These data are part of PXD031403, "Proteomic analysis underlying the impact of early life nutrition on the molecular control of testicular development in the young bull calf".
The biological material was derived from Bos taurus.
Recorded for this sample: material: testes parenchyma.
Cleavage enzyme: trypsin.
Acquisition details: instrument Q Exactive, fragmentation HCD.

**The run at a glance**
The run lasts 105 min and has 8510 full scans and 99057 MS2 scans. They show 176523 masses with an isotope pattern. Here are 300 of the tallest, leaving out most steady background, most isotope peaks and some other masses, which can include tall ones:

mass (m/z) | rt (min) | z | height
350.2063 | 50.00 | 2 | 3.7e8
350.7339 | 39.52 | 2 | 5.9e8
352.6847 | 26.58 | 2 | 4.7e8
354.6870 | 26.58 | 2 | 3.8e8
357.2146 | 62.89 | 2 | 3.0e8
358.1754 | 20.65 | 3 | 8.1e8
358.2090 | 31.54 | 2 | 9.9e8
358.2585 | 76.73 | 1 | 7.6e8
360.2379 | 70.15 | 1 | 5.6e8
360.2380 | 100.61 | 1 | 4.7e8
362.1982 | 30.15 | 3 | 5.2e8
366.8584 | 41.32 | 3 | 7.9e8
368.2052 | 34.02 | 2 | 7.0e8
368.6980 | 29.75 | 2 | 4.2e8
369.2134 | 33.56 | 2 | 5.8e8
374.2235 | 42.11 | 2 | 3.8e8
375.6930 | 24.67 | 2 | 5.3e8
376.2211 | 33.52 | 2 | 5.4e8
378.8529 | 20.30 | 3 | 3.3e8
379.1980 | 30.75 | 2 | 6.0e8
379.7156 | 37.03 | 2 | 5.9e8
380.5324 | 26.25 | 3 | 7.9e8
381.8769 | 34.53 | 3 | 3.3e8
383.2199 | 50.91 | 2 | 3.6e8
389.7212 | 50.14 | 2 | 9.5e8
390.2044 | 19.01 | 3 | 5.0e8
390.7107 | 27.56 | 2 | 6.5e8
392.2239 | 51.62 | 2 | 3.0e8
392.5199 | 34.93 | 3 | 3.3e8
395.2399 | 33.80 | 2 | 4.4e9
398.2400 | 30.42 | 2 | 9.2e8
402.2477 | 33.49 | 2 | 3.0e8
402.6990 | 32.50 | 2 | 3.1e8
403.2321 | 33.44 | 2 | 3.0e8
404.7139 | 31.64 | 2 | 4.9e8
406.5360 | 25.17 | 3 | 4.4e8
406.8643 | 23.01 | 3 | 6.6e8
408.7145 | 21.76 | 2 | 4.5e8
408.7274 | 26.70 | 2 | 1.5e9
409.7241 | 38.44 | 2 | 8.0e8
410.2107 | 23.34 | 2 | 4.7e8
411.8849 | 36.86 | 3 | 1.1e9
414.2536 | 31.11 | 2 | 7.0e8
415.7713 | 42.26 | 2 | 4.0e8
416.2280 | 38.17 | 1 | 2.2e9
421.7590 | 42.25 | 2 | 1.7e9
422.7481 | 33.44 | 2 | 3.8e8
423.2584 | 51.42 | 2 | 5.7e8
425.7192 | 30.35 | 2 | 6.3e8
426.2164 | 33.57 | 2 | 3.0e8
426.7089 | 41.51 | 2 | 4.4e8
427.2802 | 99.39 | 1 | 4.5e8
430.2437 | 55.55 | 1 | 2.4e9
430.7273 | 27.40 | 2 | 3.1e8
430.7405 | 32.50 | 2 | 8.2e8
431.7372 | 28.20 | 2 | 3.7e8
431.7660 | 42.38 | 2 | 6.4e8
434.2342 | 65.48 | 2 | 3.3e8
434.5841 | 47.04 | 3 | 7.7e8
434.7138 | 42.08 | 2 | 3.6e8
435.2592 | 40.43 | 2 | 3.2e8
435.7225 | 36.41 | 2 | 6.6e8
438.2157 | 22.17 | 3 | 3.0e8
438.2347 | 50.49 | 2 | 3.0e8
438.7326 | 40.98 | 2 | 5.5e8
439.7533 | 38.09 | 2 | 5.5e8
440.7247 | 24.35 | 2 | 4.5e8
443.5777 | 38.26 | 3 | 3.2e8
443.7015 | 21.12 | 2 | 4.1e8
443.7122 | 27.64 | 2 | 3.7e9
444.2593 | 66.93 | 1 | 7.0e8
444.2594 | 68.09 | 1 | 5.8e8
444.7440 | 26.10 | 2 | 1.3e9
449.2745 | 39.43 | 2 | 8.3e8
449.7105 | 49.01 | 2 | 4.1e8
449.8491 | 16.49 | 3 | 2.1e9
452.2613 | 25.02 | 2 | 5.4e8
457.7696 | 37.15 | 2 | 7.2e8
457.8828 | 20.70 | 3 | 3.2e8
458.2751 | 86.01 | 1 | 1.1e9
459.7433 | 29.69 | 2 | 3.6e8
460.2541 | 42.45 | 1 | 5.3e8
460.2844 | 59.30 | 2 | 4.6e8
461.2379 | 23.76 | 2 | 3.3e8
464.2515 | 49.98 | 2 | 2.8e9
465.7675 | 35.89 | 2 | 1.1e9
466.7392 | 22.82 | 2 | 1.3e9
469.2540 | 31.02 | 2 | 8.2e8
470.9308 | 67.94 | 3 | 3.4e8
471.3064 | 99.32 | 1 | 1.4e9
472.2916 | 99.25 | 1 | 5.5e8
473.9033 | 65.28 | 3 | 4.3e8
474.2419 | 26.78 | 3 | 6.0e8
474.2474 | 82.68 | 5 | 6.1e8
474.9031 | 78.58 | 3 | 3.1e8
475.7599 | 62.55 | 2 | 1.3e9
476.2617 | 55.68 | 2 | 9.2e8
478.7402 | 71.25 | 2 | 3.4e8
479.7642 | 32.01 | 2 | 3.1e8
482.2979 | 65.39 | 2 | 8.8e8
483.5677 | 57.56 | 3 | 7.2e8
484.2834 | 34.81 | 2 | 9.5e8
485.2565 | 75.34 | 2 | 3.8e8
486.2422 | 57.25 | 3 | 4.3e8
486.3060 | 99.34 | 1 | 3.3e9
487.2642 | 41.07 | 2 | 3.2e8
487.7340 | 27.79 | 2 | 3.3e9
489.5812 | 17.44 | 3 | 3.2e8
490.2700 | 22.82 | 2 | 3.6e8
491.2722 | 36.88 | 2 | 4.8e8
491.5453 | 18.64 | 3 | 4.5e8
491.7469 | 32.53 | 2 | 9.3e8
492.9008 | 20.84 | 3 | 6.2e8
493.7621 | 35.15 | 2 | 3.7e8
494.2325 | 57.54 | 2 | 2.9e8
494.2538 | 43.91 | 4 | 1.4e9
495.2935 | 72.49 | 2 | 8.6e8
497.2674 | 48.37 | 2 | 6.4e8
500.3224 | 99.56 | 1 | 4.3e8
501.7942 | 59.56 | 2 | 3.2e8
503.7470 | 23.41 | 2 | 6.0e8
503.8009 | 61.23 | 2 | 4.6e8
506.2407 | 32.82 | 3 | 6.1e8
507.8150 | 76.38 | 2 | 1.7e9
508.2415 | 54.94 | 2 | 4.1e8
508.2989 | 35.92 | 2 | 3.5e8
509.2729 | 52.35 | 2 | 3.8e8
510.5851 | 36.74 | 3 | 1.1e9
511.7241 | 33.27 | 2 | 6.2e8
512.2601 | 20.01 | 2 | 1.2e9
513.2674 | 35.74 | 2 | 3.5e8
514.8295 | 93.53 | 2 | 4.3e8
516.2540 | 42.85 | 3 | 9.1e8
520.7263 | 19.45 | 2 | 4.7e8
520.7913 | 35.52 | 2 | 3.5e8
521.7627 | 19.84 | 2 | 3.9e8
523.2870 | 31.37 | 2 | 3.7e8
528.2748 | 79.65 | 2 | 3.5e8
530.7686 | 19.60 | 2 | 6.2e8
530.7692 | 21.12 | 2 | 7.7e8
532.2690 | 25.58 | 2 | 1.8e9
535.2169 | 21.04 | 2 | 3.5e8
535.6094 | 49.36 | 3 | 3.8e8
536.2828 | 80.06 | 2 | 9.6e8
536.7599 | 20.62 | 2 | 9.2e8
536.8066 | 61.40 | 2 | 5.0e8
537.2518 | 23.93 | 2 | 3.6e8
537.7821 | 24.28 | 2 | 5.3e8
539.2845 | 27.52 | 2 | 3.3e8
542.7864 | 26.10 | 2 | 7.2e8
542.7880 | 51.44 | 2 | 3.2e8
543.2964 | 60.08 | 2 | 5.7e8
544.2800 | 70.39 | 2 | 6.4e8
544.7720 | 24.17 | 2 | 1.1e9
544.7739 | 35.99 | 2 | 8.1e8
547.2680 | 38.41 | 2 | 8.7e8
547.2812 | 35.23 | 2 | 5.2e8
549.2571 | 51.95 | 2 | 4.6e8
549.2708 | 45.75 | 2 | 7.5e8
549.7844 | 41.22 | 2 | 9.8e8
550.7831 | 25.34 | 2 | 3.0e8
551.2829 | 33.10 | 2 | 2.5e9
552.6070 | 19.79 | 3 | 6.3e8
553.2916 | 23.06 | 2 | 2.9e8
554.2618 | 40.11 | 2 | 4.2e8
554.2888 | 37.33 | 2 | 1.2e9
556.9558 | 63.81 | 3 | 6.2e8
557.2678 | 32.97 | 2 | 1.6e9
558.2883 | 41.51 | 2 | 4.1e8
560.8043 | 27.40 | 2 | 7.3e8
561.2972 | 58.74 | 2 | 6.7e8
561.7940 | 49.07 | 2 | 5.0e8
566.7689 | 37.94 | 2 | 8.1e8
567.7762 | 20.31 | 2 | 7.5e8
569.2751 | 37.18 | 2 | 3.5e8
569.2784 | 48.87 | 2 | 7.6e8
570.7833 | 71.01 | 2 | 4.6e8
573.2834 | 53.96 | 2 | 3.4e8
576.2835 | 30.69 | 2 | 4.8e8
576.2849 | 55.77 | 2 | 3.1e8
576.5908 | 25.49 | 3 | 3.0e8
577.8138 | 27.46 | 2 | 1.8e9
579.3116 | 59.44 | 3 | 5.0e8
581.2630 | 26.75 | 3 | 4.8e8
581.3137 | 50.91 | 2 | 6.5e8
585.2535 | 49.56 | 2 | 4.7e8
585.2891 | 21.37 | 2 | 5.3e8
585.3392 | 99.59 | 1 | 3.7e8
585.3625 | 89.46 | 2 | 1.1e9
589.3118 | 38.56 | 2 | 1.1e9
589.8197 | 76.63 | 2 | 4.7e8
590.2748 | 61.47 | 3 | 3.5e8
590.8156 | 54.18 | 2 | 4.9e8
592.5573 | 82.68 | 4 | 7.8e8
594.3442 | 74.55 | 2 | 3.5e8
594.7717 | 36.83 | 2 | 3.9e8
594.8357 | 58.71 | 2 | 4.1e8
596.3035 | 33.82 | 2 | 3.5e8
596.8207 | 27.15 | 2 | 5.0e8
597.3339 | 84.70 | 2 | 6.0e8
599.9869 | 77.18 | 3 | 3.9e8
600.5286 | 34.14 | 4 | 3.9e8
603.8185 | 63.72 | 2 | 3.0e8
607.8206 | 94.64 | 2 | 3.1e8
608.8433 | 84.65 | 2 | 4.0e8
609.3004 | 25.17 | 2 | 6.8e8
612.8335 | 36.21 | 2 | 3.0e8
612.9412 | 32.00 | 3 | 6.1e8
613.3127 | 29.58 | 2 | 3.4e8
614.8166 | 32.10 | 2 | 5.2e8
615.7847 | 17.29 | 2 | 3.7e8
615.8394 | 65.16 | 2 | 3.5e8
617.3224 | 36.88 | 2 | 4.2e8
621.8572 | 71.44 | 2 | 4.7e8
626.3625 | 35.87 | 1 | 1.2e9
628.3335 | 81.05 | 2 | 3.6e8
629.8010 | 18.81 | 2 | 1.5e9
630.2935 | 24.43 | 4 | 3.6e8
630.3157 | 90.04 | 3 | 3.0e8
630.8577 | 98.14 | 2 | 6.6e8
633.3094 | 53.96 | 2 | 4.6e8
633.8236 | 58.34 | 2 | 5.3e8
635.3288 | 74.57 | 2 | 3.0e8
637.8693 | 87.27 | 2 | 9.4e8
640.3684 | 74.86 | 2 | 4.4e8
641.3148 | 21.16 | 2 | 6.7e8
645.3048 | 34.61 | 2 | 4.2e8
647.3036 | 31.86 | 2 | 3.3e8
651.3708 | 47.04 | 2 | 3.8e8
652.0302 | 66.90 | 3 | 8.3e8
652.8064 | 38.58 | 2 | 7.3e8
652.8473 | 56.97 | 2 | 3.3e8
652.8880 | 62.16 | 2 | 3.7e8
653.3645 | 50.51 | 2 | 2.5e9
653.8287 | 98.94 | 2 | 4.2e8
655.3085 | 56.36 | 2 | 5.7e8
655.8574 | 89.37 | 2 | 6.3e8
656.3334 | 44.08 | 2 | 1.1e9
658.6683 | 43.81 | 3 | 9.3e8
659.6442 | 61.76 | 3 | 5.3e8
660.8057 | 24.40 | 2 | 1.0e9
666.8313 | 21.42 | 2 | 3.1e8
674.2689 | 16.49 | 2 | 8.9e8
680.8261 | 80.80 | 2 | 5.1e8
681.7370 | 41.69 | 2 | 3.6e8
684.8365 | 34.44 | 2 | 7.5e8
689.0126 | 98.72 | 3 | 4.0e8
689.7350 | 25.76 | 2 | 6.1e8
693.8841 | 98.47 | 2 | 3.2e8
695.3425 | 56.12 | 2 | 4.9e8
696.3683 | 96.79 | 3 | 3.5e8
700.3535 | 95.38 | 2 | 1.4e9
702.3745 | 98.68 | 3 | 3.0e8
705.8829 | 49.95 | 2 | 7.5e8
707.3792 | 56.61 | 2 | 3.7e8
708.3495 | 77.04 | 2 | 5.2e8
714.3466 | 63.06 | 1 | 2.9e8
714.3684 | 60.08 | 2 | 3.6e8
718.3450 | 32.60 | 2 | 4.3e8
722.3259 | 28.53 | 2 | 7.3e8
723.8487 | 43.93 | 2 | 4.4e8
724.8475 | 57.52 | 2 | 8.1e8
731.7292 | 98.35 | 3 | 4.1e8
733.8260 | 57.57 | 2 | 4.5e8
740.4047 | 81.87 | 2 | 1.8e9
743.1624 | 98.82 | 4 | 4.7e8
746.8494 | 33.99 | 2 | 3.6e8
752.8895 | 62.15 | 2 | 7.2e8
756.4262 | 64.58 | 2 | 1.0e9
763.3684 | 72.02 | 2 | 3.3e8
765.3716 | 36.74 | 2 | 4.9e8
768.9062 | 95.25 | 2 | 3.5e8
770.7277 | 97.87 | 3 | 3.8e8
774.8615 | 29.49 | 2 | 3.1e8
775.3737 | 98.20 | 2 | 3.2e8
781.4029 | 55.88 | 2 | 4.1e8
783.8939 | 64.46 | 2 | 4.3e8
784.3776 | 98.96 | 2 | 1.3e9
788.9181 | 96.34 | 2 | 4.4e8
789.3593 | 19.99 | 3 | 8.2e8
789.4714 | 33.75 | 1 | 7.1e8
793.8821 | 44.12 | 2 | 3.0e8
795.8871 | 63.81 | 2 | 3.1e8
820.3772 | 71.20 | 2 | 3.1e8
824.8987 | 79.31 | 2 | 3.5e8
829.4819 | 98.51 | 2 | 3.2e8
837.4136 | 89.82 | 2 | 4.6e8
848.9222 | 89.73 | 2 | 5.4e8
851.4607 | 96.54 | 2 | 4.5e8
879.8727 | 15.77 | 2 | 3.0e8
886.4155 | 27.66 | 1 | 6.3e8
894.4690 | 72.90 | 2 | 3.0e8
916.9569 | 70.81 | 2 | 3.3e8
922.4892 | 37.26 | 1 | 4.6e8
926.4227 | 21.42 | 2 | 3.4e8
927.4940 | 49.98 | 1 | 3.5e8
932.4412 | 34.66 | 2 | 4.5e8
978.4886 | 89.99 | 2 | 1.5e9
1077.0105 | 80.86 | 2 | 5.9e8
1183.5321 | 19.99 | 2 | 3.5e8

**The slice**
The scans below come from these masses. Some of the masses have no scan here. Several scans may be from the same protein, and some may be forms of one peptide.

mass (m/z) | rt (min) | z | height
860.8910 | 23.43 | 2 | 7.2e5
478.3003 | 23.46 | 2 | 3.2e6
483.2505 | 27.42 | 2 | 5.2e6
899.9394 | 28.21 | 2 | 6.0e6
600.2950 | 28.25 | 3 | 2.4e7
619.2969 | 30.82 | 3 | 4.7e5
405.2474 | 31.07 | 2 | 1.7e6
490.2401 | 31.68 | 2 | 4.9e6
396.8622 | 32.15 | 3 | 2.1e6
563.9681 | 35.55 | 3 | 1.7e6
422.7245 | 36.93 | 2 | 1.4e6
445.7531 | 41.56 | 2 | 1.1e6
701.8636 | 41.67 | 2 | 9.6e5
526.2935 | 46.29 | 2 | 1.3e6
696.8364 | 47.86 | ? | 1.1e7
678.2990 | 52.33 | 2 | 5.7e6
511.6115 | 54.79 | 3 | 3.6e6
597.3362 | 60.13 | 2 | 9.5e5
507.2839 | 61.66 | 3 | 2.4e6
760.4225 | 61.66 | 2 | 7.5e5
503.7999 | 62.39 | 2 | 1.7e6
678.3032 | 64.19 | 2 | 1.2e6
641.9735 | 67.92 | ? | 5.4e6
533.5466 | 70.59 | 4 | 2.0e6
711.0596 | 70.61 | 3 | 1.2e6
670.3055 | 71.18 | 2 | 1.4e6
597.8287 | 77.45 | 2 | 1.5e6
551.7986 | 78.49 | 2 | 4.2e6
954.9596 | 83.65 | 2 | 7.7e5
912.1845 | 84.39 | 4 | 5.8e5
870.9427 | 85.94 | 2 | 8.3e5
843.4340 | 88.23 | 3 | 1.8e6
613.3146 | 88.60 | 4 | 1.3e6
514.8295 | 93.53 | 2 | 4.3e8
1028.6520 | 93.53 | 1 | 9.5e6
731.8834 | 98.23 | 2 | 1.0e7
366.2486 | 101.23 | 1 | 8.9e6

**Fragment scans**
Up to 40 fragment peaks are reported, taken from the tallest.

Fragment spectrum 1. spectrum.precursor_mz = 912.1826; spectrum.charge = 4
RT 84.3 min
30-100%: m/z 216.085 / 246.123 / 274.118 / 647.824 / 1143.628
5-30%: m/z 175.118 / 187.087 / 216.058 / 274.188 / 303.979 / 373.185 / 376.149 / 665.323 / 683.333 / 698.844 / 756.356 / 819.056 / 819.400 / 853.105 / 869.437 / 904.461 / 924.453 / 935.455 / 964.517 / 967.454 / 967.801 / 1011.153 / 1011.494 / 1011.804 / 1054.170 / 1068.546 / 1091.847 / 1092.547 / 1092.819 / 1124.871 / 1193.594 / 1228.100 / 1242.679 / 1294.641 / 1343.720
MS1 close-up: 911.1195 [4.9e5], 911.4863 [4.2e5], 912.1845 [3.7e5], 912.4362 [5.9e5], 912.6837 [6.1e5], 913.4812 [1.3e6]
Assignment: SWVNQMESQTGEASKLPYDVTPEQALSHEEVR
Chance of being right: 90%
From: Ras GTPase-activating-like protein IQGAP1 (IQGAP1, A0A3Q1MIB0)
Peaks accounted for:
m/z 175.118: y1
m/z 246.123: a2
m/z 274.118: b2
m/z 274.188: y2
m/z 373.185: b3
m/z 376.149: internal-PYD
m/z 647.824: y11^2
m/z 756.356: y6
m/z 869.437: y7
m/z 924.453: y25^3
m/z 935.455: y16^2
m/z 967.454: y26^3
m/z 1011.153: y27^3
m/z 1011.494: y27^3 isotope
m/z 1068.546: y9
m/z 1091.847: y29^3
m/z 1124.871: b30^3
m/z 1228.100: y22^2
m/z 1294.641: y11

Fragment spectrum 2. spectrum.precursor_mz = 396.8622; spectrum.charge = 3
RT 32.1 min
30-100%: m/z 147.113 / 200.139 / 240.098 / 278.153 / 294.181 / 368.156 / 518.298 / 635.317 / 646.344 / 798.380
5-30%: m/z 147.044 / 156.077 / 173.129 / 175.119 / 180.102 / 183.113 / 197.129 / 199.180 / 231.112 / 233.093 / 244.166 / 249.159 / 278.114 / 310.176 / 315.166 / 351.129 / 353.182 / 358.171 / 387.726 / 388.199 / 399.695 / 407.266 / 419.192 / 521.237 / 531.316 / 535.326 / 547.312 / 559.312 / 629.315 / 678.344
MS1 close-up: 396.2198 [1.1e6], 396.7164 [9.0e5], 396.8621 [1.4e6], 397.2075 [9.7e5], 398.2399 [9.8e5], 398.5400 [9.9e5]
Assignment: YNLYGK(cam)DMK
Chance of being right: 70%
From: Glutathione S-transferase A1 (GSTA1, Q28035) (or a close relative), if the peptide is right
Peaks accounted for:
m/z 147.113: y1
m/z 278.114: b2
m/z 278.153: y2
m/z 358.171: internal-GK(cam)D
m/z 399.695: y6^2
m/z 521.237: internal-YGK(cam)D
m/z 635.317: y5
m/z 798.380: y6

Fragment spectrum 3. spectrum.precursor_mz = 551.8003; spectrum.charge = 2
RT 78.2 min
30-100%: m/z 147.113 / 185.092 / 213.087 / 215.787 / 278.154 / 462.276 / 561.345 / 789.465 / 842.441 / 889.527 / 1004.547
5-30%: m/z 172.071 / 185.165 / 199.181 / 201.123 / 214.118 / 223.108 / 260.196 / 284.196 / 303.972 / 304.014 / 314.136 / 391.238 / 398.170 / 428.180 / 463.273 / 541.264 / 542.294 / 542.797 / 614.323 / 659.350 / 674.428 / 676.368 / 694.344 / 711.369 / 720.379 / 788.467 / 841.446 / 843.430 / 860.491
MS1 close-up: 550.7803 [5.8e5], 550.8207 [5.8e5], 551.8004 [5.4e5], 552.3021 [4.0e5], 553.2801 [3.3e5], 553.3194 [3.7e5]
Assignment: NGAALDILGMK
Chance of being right: 95%
From: Caspase-4 (CASP4, Q5E9C1) (or a close relative)
Peaks accounted for:
m/z 147.113: y1
m/z 172.071: b2
m/z 278.154: y2
m/z 284.196: internal-ILG
m/z 542.797: prec-18^2
m/z 561.345: y5
m/z 659.350: y6-17
m/z 676.368: y6
m/z 789.465: y7
m/z 860.491: y8

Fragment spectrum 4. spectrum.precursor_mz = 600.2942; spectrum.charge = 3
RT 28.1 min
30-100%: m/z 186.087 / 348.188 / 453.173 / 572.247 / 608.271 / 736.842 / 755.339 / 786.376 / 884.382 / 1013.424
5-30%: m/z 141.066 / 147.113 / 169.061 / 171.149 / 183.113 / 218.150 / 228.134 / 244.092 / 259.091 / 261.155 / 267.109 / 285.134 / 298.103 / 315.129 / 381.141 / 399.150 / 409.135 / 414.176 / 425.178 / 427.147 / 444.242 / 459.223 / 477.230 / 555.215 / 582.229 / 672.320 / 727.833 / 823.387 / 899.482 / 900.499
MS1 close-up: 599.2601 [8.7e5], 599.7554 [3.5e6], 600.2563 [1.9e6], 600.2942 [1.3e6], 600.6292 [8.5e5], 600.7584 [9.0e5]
Assignment: GAVVEDAEEPKTEPEAK
Chance of being right: 90%
From: DNA repair nuclease/redox regulator APEX1 (APEX1, P23196)
Peaks accounted for:
m/z 147.113: y1
m/z 218.150: y2
m/z 228.134: b3
m/z 444.242: y4
m/z 672.320: y12^2
m/z 727.833: y13-18^2
m/z 736.842: y13^2
m/z 786.376: y14^2
m/z 899.482: y8
Apparently also in the isolation window: ANEEFMESNK/2 at m/z 599.76, with b2 186.087, y2 261.155, b3 315.129, y3 348.188, y4 477.230, y5 608.271, y6 755.339, y7 884.382, y8 1013.424

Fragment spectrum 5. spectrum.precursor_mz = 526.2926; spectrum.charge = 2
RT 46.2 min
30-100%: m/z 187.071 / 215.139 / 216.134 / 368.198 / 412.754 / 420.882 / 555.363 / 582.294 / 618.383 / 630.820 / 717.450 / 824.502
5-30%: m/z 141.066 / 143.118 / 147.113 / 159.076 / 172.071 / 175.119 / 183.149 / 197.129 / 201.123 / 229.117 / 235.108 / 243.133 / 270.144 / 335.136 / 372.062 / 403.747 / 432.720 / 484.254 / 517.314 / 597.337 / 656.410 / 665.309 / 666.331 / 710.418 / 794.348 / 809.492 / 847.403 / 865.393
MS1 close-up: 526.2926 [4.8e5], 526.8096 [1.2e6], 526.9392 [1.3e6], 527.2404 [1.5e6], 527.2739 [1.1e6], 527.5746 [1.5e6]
Assignment: NGYVTVSAIK
Chance of being right: 90%
From: Vacuolar-sorting protein SNF8 (SNF8, A0A3Q1MMK5)
Peaks accounted for:
m/z 147.113: y1
m/z 172.071: b2
m/z 335.136: b3
m/z 618.383: y6
m/z 717.450: y7

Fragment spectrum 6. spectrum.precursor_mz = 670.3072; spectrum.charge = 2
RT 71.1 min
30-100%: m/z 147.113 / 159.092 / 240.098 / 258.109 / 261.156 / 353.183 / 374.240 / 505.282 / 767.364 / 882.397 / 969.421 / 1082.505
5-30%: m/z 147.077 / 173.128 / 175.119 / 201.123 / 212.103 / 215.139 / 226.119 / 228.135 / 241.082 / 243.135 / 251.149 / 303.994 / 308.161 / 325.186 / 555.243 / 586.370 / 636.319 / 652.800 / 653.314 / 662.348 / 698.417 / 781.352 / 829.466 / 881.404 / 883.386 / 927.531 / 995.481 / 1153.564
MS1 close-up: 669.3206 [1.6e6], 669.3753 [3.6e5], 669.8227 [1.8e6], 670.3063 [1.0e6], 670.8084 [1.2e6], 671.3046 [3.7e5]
Assignment: EQLSDMMMLNK
Chance of being right: 99%
From: Ras GTPase-activating-like protein IQGAP1 (IQGAP1, A0A3Q1MIB0)
Peaks accounted for:
m/z 147.113: y1
m/z 173.128: internal-LS-28
m/z 201.123: internal-LS
m/z 228.135: internal-LN
m/z 240.098: b2-18
m/z 241.082: b2-17
m/z 258.109: b2
m/z 261.156: y2
m/z 353.183: b3-18
m/z 374.240: y3
m/z 505.282: y4
m/z 555.243: b5-18
m/z 636.319: y5
m/z 767.364: y6
m/z 882.397: y7
m/z 969.421: y8
m/z 1082.505: y9

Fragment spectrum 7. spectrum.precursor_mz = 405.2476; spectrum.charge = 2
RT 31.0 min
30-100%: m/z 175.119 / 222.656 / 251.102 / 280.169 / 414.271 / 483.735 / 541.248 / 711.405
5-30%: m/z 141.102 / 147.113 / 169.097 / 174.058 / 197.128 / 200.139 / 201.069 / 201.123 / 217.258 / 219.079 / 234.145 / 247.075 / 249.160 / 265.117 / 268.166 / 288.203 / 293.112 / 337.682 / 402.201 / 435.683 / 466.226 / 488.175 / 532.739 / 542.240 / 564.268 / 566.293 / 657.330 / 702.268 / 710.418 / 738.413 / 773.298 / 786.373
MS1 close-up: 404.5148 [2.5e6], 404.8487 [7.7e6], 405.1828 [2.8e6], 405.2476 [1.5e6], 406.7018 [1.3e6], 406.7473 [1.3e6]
Assignment: VS(-h2o)NIPAVK
Chance of being right: 30%
Other contenders: VS(-h2o)NLPAVK, 10%
The I/L forms fit the peaks equally well.
From: Glutathione S-transferase A1 (GSTA1, Q28035), if the peptide is right
Peaks accounted for under the best match:
m/z 141.102: a2
m/z 147.113: y1
m/z 169.097: b2
m/z 414.271: y4
m/z 710.418: y7

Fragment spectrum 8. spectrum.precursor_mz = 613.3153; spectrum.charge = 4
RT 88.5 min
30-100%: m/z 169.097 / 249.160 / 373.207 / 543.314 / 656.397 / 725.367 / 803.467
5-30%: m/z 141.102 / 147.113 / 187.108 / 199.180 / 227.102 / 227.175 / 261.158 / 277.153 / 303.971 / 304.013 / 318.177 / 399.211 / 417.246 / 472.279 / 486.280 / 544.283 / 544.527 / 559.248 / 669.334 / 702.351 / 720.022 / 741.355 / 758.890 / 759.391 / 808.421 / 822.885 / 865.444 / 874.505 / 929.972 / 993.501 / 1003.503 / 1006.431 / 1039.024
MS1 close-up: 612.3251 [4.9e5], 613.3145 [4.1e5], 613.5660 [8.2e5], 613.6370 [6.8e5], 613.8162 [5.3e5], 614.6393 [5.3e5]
Assignment: YLPAFENVLK(cm)SHGQDYLVGNK
Chance of being right: 70%
From: Glutathione S-transferase A1 (GSTA1, Q28035), if the peptide is right
Peaks accounted for:
m/z 141.102: internal-PA-28
m/z 147.113: y1
m/z 169.097: internal-PA
m/z 249.160: a2
m/z 261.158: y2
m/z 277.153: b2
m/z 318.177: y3
m/z 417.246: y4
m/z 559.248: internal-PAFEN
m/z 669.334: y17^3
m/z 702.351: y12^2
m/z 725.367: y19^3
m/z 758.890: y13^2
m/z 759.391: y13^2 isotope
m/z 808.421: y7
m/z 865.444: y15^2
m/z 929.972: y16^2
m/z 993.501: y9
m/z 1003.503: y17^2
m/z 1039.024: y18^2

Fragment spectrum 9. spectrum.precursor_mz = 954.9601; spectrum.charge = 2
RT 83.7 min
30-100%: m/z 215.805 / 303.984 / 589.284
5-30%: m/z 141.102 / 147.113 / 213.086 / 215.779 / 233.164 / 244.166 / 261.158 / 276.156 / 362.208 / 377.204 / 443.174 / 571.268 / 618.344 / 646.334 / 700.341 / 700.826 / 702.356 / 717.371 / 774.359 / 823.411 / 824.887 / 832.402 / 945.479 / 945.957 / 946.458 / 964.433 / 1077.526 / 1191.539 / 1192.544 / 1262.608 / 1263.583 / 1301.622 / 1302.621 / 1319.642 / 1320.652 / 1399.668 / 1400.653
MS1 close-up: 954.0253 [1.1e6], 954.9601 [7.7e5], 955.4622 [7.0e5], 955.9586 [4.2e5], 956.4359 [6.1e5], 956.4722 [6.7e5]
Assignment: LFTFHADIC(cam)TLPDTEK via the M+1 peak
Chance of being right: 90%
From: Albumin (ALB, P02769)
Peaks accounted for:
m/z 147.113: y1
m/z 213.086: internal-PD
m/z 233.164: a2
m/z 261.158: b2
m/z 276.156: y2
m/z 362.208: b3
m/z 377.204: y3
m/z 443.174: internal-PDTE
m/z 571.268: y5-18
m/z 589.284: y5
m/z 618.344: a5
m/z 646.334: b5
m/z 700.341: y12^2
m/z 702.356: y6
m/z 717.371: b6
m/z 832.402: b7
m/z 945.479: b8
m/z 945.957: prec-17^2
m/z 946.458: prec-17^2 isotope
m/z 1191.539: y10
m/z 1192.544: y10 isotope
m/z 1262.608: y11
m/z 1301.622: b11-18
m/z 1302.621: b11-18 isotope
m/z 1319.642: b11
m/z 1320.652: b11 isotope
m/z 1399.668: y12

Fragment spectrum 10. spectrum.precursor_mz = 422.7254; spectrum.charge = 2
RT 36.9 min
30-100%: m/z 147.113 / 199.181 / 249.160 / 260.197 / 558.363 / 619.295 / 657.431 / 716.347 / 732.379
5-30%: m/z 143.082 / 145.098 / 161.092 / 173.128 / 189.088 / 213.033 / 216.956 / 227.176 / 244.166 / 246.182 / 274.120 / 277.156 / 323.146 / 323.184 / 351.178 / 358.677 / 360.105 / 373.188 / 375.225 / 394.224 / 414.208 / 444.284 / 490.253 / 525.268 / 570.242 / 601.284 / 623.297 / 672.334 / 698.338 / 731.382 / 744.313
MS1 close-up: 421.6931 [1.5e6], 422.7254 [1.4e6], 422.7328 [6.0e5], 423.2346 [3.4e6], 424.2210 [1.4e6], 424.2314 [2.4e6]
Assignment: KPEDLDK
Chance of being right: 99%
From: Glutathione S-transferase A1 (GSTA1, Q28035)
Peaks accounted for:
m/z 147.113: y1
m/z 358.677: y6^2
m/z 375.225: y3
m/z 414.208: prec-17^2
m/z 490.253: y4
m/z 570.242: internal-PEDLD
m/z 601.284: y5-18
m/z 619.295: y5
m/z 698.338: b6
m/z 716.347: y6

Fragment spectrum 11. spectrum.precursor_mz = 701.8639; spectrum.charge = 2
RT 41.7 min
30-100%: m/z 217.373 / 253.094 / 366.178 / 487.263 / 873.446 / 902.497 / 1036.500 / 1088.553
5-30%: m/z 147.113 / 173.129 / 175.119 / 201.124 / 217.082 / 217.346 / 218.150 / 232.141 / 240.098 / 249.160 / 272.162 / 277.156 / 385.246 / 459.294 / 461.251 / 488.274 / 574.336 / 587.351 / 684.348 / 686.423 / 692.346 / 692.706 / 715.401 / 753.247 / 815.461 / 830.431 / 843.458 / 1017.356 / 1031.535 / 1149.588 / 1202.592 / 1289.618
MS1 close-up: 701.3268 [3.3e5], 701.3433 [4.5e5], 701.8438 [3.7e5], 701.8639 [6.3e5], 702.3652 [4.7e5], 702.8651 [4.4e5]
Assignment: ISNGESEVQQLAK
Chance of being right: 99%
From: VWFA and cache domain-containing protein 1 (CACHD1, F1N4N7)
Peaks accounted for:
m/z 147.113: y1
m/z 173.129: a2
m/z 201.124: b2
m/z 218.150: y2
m/z 459.294: y4
m/z 587.351: y5
m/z 686.423: y6
m/z 815.461: y7
m/z 902.497: y8
m/z 1031.535: y9
m/z 1088.553: y10
m/z 1202.592: y11
m/z 1289.618: y12
Apparently also in the isolation window: DHLYGTLDPNTR/2 at m/z 701.34, with y1 175.119, b2 253.094, b3 366.178, y4 487.263, y8 873.446, y9 1036.500, y10 1149.588

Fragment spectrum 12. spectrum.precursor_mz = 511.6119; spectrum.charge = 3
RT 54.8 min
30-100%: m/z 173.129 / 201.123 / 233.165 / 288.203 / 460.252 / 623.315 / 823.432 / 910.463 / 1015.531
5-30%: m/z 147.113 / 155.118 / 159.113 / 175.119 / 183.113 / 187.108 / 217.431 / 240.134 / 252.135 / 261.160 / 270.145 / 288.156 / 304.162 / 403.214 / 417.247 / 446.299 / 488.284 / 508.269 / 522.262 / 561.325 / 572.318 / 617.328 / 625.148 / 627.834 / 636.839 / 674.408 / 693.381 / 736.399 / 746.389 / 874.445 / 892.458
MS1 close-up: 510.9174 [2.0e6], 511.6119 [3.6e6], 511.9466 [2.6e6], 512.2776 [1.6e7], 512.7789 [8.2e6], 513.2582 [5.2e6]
Assignment: FIEKPEDLDK(cm)LK
Chance of being right: 70%
From: Glutathione S-transferase A1 (GSTA1, Q28035), if the peptide is right
Peaks accounted for:
m/z 147.113: y1
m/z 233.165: a2
m/z 261.160: b2
m/z 446.299: y3
m/z 508.269: y8^2
m/z 561.325: y4
m/z 572.318: y9^2
m/z 627.834: y10-18^2
m/z 636.839: y10^2
m/z 674.408: y5
m/z 693.381: y11^2
m/z 1015.531: y8

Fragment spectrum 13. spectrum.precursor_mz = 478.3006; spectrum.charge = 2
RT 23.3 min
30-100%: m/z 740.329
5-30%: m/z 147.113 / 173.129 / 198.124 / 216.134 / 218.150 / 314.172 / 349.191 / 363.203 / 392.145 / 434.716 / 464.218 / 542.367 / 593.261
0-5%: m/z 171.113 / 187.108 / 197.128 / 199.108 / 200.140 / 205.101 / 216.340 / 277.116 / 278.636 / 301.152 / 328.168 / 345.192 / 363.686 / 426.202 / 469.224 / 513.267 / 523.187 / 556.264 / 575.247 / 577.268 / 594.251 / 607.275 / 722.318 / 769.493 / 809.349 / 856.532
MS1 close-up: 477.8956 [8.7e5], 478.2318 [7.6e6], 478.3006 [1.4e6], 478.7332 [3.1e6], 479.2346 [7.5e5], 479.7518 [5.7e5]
Assignment: VSNIPAVKK
Chance of being right: 70%
Other contenders: VSNLPAVKK, 20%
The I/L forms fit the peaks equally well.
From: Glutathione S-transferase A1 (GSTA1, Q28035)
Peaks accounted for under the best match:
m/z 147.113: y1
m/z 187.108: b2
m/z 301.152: b3
m/z 542.367: y5
m/z 769.493: y7
m/z 856.532: y8
Apparently also in the isolation window: SKFEDMAK/2 at m/z 478.23, with b2 216.134, y2 218.150, y3 349.191, b3 363.203, y4 464.218, y5 593.261, b5 607.275, y6 740.329, b7 809.349

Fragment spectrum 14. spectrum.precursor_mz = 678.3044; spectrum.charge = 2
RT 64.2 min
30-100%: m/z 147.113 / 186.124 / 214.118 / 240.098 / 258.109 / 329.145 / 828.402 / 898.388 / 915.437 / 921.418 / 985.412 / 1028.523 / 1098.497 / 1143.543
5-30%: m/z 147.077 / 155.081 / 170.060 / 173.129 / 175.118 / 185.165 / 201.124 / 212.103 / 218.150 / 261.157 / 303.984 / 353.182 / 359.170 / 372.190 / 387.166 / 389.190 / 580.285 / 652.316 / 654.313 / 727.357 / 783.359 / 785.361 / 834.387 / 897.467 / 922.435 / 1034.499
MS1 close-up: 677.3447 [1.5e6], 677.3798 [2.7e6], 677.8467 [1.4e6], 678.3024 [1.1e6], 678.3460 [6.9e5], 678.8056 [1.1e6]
Against scan 6, this peptide measures about 15.99 Da heavier. Shared peaks include that scan's b2, y1 and y2. Shifted by that mass: scan 6's y5 to 652.316, y6 to 783.359, y7 to 898.388, y8 to 985.412, y9 to 1098.497.
Assignment: EQLSDMMM(ox)LNK
Chance of being right: 55%
Other contenders: EQLSDMM(ox)MLNK, 40%
The doubt is over which residue is modified.
From: Ras GTPase-activating-like protein IQGAP1 (IQGAP1, A0A3Q1MIB0)
Peaks accounted for under the best match:
m/z 147.113: y1
m/z 240.098: b2-18
m/z 258.109: b2
m/z 261.157: y2
m/z 353.182: b3-18
m/z 652.316: y5
m/z 783.359: y6
m/z 834.387: y7-64
m/z 898.388: y7
m/z 921.418: y8-64
m/z 985.412: y8
m/z 1034.499: y9-64
m/z 1098.497: y9
Apparently also in the isolation window: NVDLSTFYQNR/2 at m/z 678.83, with y1 175.118, b2 214.118, b3 329.145, y4 580.285, y5 727.357, y6 828.402, y7 915.437, y8 1028.523, y9 1143.543

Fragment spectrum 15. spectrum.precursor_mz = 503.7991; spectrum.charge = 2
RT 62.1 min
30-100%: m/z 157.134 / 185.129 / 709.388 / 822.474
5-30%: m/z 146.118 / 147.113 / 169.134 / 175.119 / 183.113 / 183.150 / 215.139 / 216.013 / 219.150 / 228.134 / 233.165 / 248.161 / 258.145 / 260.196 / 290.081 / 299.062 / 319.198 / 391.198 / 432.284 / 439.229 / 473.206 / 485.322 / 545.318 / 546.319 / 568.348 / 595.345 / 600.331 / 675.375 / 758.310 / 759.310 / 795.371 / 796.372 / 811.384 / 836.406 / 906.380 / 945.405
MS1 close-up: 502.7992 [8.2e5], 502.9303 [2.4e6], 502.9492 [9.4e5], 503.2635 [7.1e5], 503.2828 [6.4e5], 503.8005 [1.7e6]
Assignment: AILNYIATK
Chance of being right: 99%
From: Glutathione S-transferase A1 (GSTA1, Q28035) (or a close relative)
Peaks accounted for:
m/z 147.113: y1
m/z 157.134: a2
m/z 185.129: b2
m/z 228.134: internal-LN
m/z 248.161: y2
m/z 319.198: y3
m/z 391.198: internal-LNY
m/z 432.284: y4
m/z 595.345: y5
m/z 709.388: y6
m/z 822.474: y7

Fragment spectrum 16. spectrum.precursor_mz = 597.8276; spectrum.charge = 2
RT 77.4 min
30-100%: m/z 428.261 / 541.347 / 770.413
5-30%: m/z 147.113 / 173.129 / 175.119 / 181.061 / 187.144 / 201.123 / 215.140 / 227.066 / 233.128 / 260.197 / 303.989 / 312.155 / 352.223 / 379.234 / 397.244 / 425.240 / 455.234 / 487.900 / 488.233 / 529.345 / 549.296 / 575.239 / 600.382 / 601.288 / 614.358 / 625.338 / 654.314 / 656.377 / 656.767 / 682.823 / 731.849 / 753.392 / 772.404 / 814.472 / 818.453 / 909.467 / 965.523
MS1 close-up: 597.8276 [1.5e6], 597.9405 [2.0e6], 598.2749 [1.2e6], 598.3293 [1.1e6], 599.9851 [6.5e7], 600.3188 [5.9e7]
Assignment: (pyro)-QVTINDLPVGR
Chance of being right: 99%
From: Peroxiredoxin-2 (PRDX2, Q9BGI3)
Peaks accounted for:
m/z 175.119: y1
m/z 312.155: b3
m/z 397.244: a4
m/z 425.240: b4
m/z 428.261: y4
m/z 541.347: y5
m/z 654.314: b6
m/z 656.377: y6
m/z 753.392: y7-17
m/z 770.413: y7

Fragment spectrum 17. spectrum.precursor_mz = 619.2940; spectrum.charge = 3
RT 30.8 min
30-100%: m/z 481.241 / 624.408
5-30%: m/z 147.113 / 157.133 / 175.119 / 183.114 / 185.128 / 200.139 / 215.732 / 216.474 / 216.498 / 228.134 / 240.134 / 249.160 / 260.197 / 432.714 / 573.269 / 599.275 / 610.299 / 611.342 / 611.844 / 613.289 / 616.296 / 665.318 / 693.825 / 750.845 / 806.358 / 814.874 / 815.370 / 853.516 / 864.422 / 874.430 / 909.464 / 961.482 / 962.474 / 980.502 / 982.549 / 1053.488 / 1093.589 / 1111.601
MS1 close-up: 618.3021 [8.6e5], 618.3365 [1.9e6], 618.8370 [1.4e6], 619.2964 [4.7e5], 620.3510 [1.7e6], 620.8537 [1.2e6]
Assignment: QVQNGPSPDEMDVQRR
Chance of being right: 90%
From: Ena/VASP-like protein (EVL, E1BHY1)
Peaks accounted for:
m/z 175.119: y1
m/z 200.139: a2
m/z 228.134: b2
m/z 573.269: y9^2
m/z 613.289: prec-18^3
m/z 665.318: y11^2
m/z 693.825: y12^2
m/z 750.845: y13^2
m/z 806.358: y14-17^2
m/z 814.874: y14^2
m/z 815.370: y14^2 isotope

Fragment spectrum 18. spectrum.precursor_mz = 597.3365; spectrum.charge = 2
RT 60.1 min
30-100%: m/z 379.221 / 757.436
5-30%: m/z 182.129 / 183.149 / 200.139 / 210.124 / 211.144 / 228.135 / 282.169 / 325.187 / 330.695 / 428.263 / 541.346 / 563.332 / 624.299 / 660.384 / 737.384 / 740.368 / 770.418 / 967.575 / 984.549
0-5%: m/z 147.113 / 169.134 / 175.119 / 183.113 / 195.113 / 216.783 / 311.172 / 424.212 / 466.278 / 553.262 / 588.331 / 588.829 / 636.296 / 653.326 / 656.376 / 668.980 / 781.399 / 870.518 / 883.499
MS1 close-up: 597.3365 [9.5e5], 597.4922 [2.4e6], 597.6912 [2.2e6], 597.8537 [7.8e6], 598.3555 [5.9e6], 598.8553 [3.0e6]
Against scan 16, the neutral mass is about 0.98 Da lighter. Shared peaks include that scan's y1, y4, y5, y6 and y7. Moved by the same mass: scan 16's b3 to 311.172, b6 to 653.326.
Assignment: QVT(-h2o)INDLPVGR
Chance of being right: 60%
From: Peroxiredoxin-2 (PRDX2, Q9BGI3), if the peptide is right
Peaks accounted for:
m/z 175.119: y1
m/z 200.139: a2
m/z 210.124: b2-18
m/z 228.135: b2
m/z 311.172: b3
m/z 428.263: y4
m/z 541.346: y5
m/z 588.331: prec-18^2
m/z 588.829: prec-17^2
m/z 636.296: b6-17
m/z 653.326: b6
m/z 656.376: y6
m/z 770.418: y7
m/z 883.499: y8

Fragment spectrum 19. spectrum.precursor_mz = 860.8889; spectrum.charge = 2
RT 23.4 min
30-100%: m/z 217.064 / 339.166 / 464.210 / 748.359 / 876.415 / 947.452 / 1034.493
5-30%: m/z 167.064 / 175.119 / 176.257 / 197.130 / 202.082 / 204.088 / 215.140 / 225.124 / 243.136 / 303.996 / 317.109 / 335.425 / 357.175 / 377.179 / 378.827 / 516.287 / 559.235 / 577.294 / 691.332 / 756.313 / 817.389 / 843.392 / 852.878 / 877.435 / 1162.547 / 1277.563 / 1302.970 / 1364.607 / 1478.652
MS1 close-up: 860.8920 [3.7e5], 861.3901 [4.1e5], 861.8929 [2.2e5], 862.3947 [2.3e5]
Assignment: EINSDQSAQGNISSDR
Chance of being right: 99%
From: PDS5 cohesin associated factor A (PDS5A, A0AAA9T8D8)
Peaks accounted for:
m/z 175.119: y1
m/z 202.082: internal-NS
m/z 215.140: a2
m/z 225.124: b2-18
m/z 243.136: b2
m/z 317.109: internal-NSD
m/z 339.166: b3-18
m/z 357.175: b3
m/z 377.179: y3
m/z 464.210: y4
m/z 559.235: b5
m/z 577.294: y5
m/z 691.332: y6
m/z 748.359: y7
m/z 756.313: b7-18
m/z 876.415: y8
m/z 947.452: y9
m/z 1034.493: y10
m/z 1162.547: y11
m/z 1277.563: y12
m/z 1364.607: y13
m/z 1478.652: y14

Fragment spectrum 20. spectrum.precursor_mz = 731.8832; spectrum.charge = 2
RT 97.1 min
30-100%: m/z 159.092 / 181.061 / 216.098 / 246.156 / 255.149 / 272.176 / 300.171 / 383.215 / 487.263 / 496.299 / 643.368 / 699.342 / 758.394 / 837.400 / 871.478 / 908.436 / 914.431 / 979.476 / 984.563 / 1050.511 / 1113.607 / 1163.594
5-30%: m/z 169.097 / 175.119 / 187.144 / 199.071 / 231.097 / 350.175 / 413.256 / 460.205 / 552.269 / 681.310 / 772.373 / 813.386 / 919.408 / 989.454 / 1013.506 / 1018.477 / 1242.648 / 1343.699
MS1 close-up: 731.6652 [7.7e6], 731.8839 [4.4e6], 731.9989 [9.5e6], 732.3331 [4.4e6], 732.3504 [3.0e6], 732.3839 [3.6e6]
Assignment: WLLAAAGVEFEEK
Chance of being right: 99%
From: Glutathione S-transferase A1 (GSTA1, Q28035) (or a close relative)
Peaks accounted for:
m/z 159.092: W immonium
m/z 272.176: a2
m/z 300.171: b2
m/z 413.256: b3
m/z 552.269: y4
m/z 681.310: y5
m/z 837.400: y7
m/z 908.436: y8
m/z 979.476: y9
m/z 1050.511: y10
m/z 1163.594: y11

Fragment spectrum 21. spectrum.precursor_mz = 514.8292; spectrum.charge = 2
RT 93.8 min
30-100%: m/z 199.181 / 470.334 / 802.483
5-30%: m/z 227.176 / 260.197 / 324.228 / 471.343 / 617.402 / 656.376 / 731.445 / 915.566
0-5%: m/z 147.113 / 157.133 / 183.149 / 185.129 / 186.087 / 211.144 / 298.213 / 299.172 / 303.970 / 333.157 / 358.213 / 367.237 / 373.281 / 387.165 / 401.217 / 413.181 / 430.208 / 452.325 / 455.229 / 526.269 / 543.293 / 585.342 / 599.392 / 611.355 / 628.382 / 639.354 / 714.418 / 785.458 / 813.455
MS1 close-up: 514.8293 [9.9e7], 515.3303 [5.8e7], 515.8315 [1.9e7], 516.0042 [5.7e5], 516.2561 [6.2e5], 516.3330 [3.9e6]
Assignment: LLANFPLLK
Chance of being right: 99%
From: Glutathione S-transferase A1 (GSTA1, Q28035) (or a close relative)
Peaks accounted for:
m/z 147.113: y1
m/z 157.133: internal-LA-28
m/z 183.149: internal-PL-28
m/z 185.129: internal-LA
m/z 186.087: internal-AN
m/z 199.181: a2
m/z 211.144: internal-PL
m/z 227.176: b2
m/z 260.197: y2
m/z 298.213: b3
m/z 299.172: internal-LAN
m/z 324.228: internal-PLL
m/z 333.157: internal-ANF
m/z 358.213: internal-FPL
m/z 373.281: y3
m/z 430.208: internal-ANFP
m/z 452.325: y4-18
m/z 470.334: y4
m/z 617.402: y5
m/z 628.382: a6
m/z 639.354: b6-17
m/z 656.376: b6
m/z 714.418: y6-17
m/z 731.445: y6
m/z 785.458: y7-17
m/z 802.483: y7
m/z 915.566: y8

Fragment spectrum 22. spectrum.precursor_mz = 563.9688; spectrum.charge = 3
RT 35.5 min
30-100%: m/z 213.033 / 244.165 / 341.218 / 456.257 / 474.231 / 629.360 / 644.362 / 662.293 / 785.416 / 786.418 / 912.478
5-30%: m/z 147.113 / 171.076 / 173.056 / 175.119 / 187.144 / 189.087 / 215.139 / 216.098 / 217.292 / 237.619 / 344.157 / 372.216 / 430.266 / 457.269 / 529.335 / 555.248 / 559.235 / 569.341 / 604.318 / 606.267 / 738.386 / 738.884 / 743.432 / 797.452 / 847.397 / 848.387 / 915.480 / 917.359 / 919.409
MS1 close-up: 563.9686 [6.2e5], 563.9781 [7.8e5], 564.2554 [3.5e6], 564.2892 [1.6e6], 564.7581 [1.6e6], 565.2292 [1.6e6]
Assignment: LTPQHDQIQPQSLGK
Chance of being right: 60%
From: 5'-(N(7)-methylguanosine 5'-triphospho)-[mRNA] hydrolase (DCP1A, A7MAZ9), if the peptide is right
Peaks accounted for:
m/z 147.113: y1
m/z 187.144: a2
m/z 215.139: b2
m/z 629.360: y6
m/z 738.386: y13^2
m/z 738.884: y13^2 isotope
m/z 915.480: b8-18
Apparently also in the isolation window: SQDDIIPPSR/2 at m/z 564.29, with y1 175.119, b2 216.098, y4 456.257, b5 559.235, y5 569.341, y7 797.452, y8 912.478

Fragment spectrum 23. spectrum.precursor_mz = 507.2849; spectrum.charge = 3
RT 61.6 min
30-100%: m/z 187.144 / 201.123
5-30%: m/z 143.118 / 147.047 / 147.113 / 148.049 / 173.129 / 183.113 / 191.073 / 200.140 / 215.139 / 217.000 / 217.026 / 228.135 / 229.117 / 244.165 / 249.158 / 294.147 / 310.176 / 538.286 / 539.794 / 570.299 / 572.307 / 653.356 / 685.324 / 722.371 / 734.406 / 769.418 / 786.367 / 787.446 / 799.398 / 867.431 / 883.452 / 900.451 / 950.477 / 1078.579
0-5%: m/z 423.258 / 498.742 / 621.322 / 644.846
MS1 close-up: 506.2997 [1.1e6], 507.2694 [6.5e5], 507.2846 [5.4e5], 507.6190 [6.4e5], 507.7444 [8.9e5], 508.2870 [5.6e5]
Assignment: TLNIKTDPVDIYK
Chance of being right: 99%
From: Ras GTPase-activating-like protein IQGAP1 (IQGAP1, A0A3Q1MIB0)
Peaks accounted for:
m/z 147.113: y1
m/z 187.144: a2
m/z 200.140: internal-LN-28
m/z 201.123: internal-DI-28
m/z 215.139: b2
m/z 228.135: internal-LN
m/z 229.117: internal-DI
m/z 310.176: y2
m/z 423.258: y3
m/z 538.286: y4
m/z 539.794: y9^2
m/z 644.846: y11-17^2
m/z 653.356: y11^2
m/z 734.406: y6
m/z 769.418: b7-17
m/z 950.477: y8
m/z 1078.579: y9

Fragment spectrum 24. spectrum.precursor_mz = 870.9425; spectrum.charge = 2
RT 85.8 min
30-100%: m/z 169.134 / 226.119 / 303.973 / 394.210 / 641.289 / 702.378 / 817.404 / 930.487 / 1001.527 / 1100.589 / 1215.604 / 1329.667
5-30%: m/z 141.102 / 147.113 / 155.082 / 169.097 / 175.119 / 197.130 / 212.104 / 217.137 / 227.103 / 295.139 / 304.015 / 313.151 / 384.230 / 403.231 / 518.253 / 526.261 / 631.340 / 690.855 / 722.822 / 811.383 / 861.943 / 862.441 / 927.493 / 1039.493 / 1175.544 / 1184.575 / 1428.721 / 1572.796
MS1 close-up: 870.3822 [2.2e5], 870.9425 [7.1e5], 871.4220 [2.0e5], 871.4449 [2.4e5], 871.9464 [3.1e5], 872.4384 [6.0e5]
Assignment: PAGSVNDVALDALDLDR
Chance of being right: 99%
From: Ena/VASP-like protein (EVL, E1BHY1)
Peaks accounted for:
m/z 141.102: a2
m/z 169.097: b2
m/z 175.119: y1
m/z 226.119: b3
m/z 295.139: b4-18
m/z 313.151: b4
m/z 394.210: b5-18
m/z 403.231: y3
m/z 518.253: y4
m/z 526.261: b6
m/z 631.340: y5
m/z 641.289: b7
m/z 702.378: y6
m/z 811.383: b9
m/z 817.404: y7
m/z 861.943: prec-18^2
m/z 862.441: prec-18^2 isotope
m/z 930.487: y8
m/z 1001.527: y9
m/z 1039.493: b11
m/z 1100.589: y10
m/z 1329.667: y12
m/z 1428.721: y13
m/z 1572.796: y15

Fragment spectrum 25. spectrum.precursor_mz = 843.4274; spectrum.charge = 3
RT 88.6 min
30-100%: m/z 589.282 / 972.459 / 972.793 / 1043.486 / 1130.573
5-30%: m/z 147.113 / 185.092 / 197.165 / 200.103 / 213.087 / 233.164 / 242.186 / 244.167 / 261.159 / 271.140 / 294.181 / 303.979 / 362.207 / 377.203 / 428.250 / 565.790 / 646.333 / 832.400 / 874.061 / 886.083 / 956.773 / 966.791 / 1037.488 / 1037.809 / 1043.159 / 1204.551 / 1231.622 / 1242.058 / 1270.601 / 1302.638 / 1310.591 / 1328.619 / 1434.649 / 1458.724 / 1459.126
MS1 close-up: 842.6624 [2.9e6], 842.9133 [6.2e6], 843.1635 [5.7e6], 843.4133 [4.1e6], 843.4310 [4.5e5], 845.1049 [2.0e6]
Assignment: GAAAPSFSPAAGQLATPESFIEPSPK
Chance of being right: 90%
From: 5'-(N(7)-methylguanosine 5'-triphospho)-[mRNA] hydrolase (DCP1A, A7MAZ9)
Peaks accounted for:
m/z 147.113: y1
m/z 200.103: b3
m/z 244.167: y2
m/z 271.140: b4
m/z 428.250: y4
m/z 565.790: y10^2
m/z 1130.573: y10
m/z 1231.622: y11

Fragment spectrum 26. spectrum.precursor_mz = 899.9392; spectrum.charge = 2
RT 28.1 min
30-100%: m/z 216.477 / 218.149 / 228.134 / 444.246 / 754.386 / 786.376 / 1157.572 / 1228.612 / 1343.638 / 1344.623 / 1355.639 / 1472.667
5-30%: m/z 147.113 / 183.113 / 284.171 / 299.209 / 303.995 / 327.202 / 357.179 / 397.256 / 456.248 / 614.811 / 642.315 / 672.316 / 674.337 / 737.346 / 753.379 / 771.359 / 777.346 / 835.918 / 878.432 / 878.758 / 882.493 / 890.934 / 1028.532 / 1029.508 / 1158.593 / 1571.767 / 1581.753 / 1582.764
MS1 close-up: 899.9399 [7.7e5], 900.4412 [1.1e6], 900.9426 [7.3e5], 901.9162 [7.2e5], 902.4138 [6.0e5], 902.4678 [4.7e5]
The same neutral mass as scan 4, in a different charge state and at about the same time. Recurring here: that scan's b3, y1, y2, y4, y12^2 and y14^2.
Assignment: GAVVEDAEEPKTEPEAK
Chance of being right: 99%
From: DNA repair nuclease/redox regulator APEX1 (APEX1, P23196)
Peaks accounted for:
m/z 147.113: y1
m/z 218.149: y2
m/z 228.134: b3
m/z 299.209: a4
m/z 327.202: b4
m/z 444.246: y4
m/z 456.248: b5
m/z 614.811: y11^2
m/z 642.315: b7
m/z 672.316: y12^2
m/z 674.337: y6
m/z 771.359: b8
m/z 786.376: y14^2
m/z 835.918: y15^2
m/z 890.934: prec-18^2
m/z 1028.532: y9
m/z 1157.572: y10
m/z 1228.612: y11
m/z 1343.638: y12
m/z 1355.639: b13
m/z 1472.667: y13
m/z 1571.767: y14
m/z 1581.753: b15
m/z 1582.764: b15 isotope

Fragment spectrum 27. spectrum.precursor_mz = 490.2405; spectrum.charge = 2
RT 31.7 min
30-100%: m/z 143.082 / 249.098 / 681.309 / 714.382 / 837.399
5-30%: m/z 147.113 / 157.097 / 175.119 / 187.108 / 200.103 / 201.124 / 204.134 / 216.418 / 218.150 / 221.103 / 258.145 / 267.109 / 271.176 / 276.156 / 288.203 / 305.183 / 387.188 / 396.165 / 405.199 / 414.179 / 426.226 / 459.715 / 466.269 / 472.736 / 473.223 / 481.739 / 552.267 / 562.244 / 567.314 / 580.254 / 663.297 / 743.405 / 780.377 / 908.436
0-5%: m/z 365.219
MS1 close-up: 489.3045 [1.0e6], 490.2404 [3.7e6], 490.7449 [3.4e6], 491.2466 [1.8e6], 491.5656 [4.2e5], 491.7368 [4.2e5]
Compared with scan 20, the neutral mass is about 483.29 Da lighter. Recurring here: that scan's y4, y5, y7 and y8.
Assignment: AAGVEFEEK
Chance of being right: 99%
From: Glutathione S-transferase A1 (GSTA1, Q28035) (or a close relative)
Peaks accounted for:
m/z 143.082: b2
m/z 147.113: y1
m/z 157.097: internal-GV
m/z 200.103: b3
m/z 258.145: y2-18
m/z 276.156: y2
m/z 387.188: y3-18
m/z 405.199: y3
m/z 552.267: y4
m/z 663.297: y5-18
m/z 681.309: y5
m/z 780.377: y6
m/z 837.399: y7
m/z 908.436: y8

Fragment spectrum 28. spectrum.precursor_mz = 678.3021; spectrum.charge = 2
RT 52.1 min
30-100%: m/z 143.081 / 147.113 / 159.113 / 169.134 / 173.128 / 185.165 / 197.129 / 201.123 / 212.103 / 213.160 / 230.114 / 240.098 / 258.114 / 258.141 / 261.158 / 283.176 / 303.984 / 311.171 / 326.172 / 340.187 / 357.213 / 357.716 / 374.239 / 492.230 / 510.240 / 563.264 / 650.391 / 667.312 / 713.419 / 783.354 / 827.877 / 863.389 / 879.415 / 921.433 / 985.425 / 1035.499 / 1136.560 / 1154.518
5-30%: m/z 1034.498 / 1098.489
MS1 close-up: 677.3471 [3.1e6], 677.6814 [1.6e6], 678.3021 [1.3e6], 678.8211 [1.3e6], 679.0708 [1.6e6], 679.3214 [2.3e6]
Assignment: EQLSDM(ox)MMLNK
Chance of being right: 50%
Other contenders: EQLSDMM(ox)MLNK, 30%; EQLSDMMM(ox)LNK, 20%
The doubt is over which residue is modified.
From: Ras GTPase-activating-like protein IQGAP1 (IQGAP1, A0A3Q1MIB0)
Peaks accounted for under the best match:
m/z 147.113: y1
m/z 230.114: a2
m/z 240.098: b2-18
m/z 258.114: b2
m/z 261.158: y2
m/z 357.213: y3-17
m/z 374.239: y3
m/z 783.354: y6
m/z 985.425: y8
m/z 1034.498: y9-64
m/z 1035.499: y9-64 isotope
m/z 1098.489: y9

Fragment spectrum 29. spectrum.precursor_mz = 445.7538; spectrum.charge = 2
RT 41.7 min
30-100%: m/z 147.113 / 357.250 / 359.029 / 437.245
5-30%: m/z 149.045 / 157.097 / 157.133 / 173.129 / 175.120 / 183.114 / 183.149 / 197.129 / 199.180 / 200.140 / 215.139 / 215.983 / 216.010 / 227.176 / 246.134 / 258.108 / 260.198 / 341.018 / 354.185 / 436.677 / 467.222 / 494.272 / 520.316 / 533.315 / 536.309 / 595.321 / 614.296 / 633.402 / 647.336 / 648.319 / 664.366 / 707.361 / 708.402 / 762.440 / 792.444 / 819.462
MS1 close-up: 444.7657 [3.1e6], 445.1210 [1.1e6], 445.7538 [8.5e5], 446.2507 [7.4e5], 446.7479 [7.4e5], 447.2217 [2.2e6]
Assignment: AGEIYPIK
Chance of being right: 99%
From: Caspase-4 (CASP4, Q5E9C1)
Peaks accounted for:
m/z 147.113: y1
m/z 258.108: b3
m/z 260.198: y2
m/z 357.250: y3
m/z 437.245: prec-17^2
m/z 520.316: y4
m/z 633.402: y5
m/z 762.440: y6
m/z 819.462: y7

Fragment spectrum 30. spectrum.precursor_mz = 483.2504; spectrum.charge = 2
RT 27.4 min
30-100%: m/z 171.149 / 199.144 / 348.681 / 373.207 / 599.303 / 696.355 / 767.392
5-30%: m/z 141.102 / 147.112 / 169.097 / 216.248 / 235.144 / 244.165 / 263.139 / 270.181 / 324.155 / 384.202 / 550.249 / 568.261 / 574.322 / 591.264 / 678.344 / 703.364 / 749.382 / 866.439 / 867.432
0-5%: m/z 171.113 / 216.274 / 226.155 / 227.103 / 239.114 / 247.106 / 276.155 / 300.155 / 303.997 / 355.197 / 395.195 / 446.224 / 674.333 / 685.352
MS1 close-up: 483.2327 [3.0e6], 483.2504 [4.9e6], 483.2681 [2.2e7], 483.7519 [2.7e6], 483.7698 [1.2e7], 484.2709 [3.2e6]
Assignment: VYEANLEK
Chance of being right: 90%
From: Arf-GAP with coiled-coil, ANK repeat and PH domain-containing protein (ACAP2, A0AAA9TC46)
Peaks accounted for:
m/z 147.112: y1
m/z 235.144: a2
m/z 263.139: b2
m/z 276.155: y2
m/z 574.322: y5
m/z 685.352: y6-18
m/z 703.364: y6
m/z 866.439: y7
Apparently also in the isolation window: VVAPPEPEK/2 at m/z 483.27, with b2 199.144, b3 270.181, y3 373.207, y5 599.303, y6 696.355, y7 767.392

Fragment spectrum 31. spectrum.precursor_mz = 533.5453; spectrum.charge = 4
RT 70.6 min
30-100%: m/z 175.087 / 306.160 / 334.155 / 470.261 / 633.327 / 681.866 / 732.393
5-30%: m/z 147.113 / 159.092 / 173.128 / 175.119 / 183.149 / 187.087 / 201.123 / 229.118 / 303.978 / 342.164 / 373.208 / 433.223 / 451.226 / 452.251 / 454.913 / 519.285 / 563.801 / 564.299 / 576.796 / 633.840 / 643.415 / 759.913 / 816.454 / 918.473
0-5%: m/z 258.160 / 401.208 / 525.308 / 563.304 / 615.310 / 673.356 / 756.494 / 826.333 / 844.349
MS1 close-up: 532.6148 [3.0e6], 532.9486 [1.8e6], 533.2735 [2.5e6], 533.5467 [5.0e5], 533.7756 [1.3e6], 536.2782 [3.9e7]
Assignment: LSEAVLGVPLDGGDRHGAVLR
Chance of being right: 99%
From: ATP-dependent (S)-NAD(P)H-hydrate dehydratase (NAXD, E1BNQ4)
Peaks accounted for:
m/z 173.128: a2
m/z 175.119: y1
m/z 201.123: b2
m/z 401.208: b4
m/z 454.913: y13^3
m/z 519.285: y10^2
m/z 576.796: y11^2
m/z 673.356: y20^3
m/z 681.866: y13^2
m/z 759.913: y15^2
m/z 816.454: y16^2
Apparently also in the isolation window: FWVYPPEK/2 at m/z 533.27, with y1 147.113, b2 334.155, y3 373.208, b3 433.223, y4 470.261, y5 633.327, y6 732.393, y7 918.473

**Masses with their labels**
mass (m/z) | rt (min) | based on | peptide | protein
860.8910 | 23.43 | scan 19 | EINSDQSAQGNISSDR | PDS5A
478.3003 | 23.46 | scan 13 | VSNIPAVKK (I or L uncertain) | GSTA1
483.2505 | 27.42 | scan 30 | VYEANLEK | ACAP2
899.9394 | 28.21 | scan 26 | GAVVEDAEEPKTEPEAK | APEX1
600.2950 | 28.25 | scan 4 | GAVVEDAEEPKTEPEAK | APEX1
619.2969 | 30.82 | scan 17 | QVQNGPSPDEMDVQRR | EVL
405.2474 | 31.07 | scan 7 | VS(-h2o)NIPAVK (only a guess) | GSTA1, if the peptide is right
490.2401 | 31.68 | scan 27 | AAGVEFEEK | GSTA1 (or a close relative)
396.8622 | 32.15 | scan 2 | YNLYGK(cam)DMK (uncertain) | GSTA1 (or a close relative), if the peptide is right
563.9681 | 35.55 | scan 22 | LTPQHDQIQPQSLGK (uncertain) | DCP1A, if the peptide is right
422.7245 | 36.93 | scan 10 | KPEDLDK | GSTA1
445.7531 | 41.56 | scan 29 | AGEIYPIK | CASP4
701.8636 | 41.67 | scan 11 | ISNGESEVQQLAK | CACHD1
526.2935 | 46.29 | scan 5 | NGYVTVSAIK | SNF8
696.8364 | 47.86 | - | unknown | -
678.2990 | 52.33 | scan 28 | EQLSDM(ox)MMLNK (site uncertain) | IQGAP1
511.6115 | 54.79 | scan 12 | FIEKPEDLDK(cm)LK (uncertain) | GSTA1, if the peptide is right
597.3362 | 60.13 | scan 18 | QVT(-h2o)INDLPVGR (uncertain) | PRDX2, if the peptide is right
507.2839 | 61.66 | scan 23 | TLNIKTDPVDIYK | IQGAP1
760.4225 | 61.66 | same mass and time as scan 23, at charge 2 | TLNIKTDPVDIYK | IQGAP1
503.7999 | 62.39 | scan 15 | AILNYIATK | GSTA1 (or a close relative)
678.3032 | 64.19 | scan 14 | EQLSDMMM(ox)LNK (site uncertain) | IQGAP1
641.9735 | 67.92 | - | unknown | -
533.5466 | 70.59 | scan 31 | LSEAVLGVPLDGGDRHGAVLR | NAXD
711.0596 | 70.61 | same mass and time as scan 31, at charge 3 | LSEAVLGVPLDGGDRHGAVLR | NAXD
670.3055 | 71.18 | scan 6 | EQLSDMMMLNK | IQGAP1
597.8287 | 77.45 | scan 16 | (pyro)-QVTINDLPVGR | PRDX2
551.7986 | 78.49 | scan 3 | NGAALDILGMK | CASP4 (or a close relative)
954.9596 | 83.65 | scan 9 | LFTFHADIC(cam)TLPDTEK via the M+1 peak | ALB
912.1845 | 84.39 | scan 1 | SWVNQMESQTGEASKLPYDVTPEQALSHEEVR | IQGAP1
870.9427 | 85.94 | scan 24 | PAGSVNDVALDALDLDR | EVL
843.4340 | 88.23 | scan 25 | GAAAPSFSPAAGQLATPESFIEPSPK | DCP1A
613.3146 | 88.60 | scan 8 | YLPAFENVLK(cm)SHGQDYLVGNK (uncertain) | GSTA1, if the peptide is right
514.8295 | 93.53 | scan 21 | LLANFPLLK | GSTA1 (or a close relative)
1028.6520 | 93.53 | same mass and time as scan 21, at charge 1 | LLANFPLLK | GSTA1 (or a close relative)
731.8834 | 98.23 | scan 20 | WLLAAAGVEFEEK | GSTA1 (or a close relative)
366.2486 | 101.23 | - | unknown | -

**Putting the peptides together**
- Scans 1, 6, 14, 23 and 28: 3 peptides of Ras GTPase-activating-like protein IQGAP1 (IQGAP1, A0A3Q1MIB0). These scans cover residues 943-953 and 1084-1128 of its 1657 residues.
- Scans 3 and 29: 2 peptides of Caspase-4 (CASP4, Q5E9C1). These scans cover residues 122-129 and 153-163 of its 377 residues. 1 of the peptides could also come from a close relative.
- Scans 10, 13, 15, 20, 21 and 27: 6 peptides of Glutathione S-transferase A1 (GSTA1, Q28035). These scans cover residues 21-33, 37-43, 70-78, 174-182 and 188-196 of its 222 residues. 4 of the peptides could also come from a close relative. Scans 2, 7, 8 and 12 may belong here too.
- Scans 17 and 24: 2 peptides of Ena/VASP-like protein (EVL, E1BHY1). These scans cover residues 130-145 and 373-389 of its 423 residues.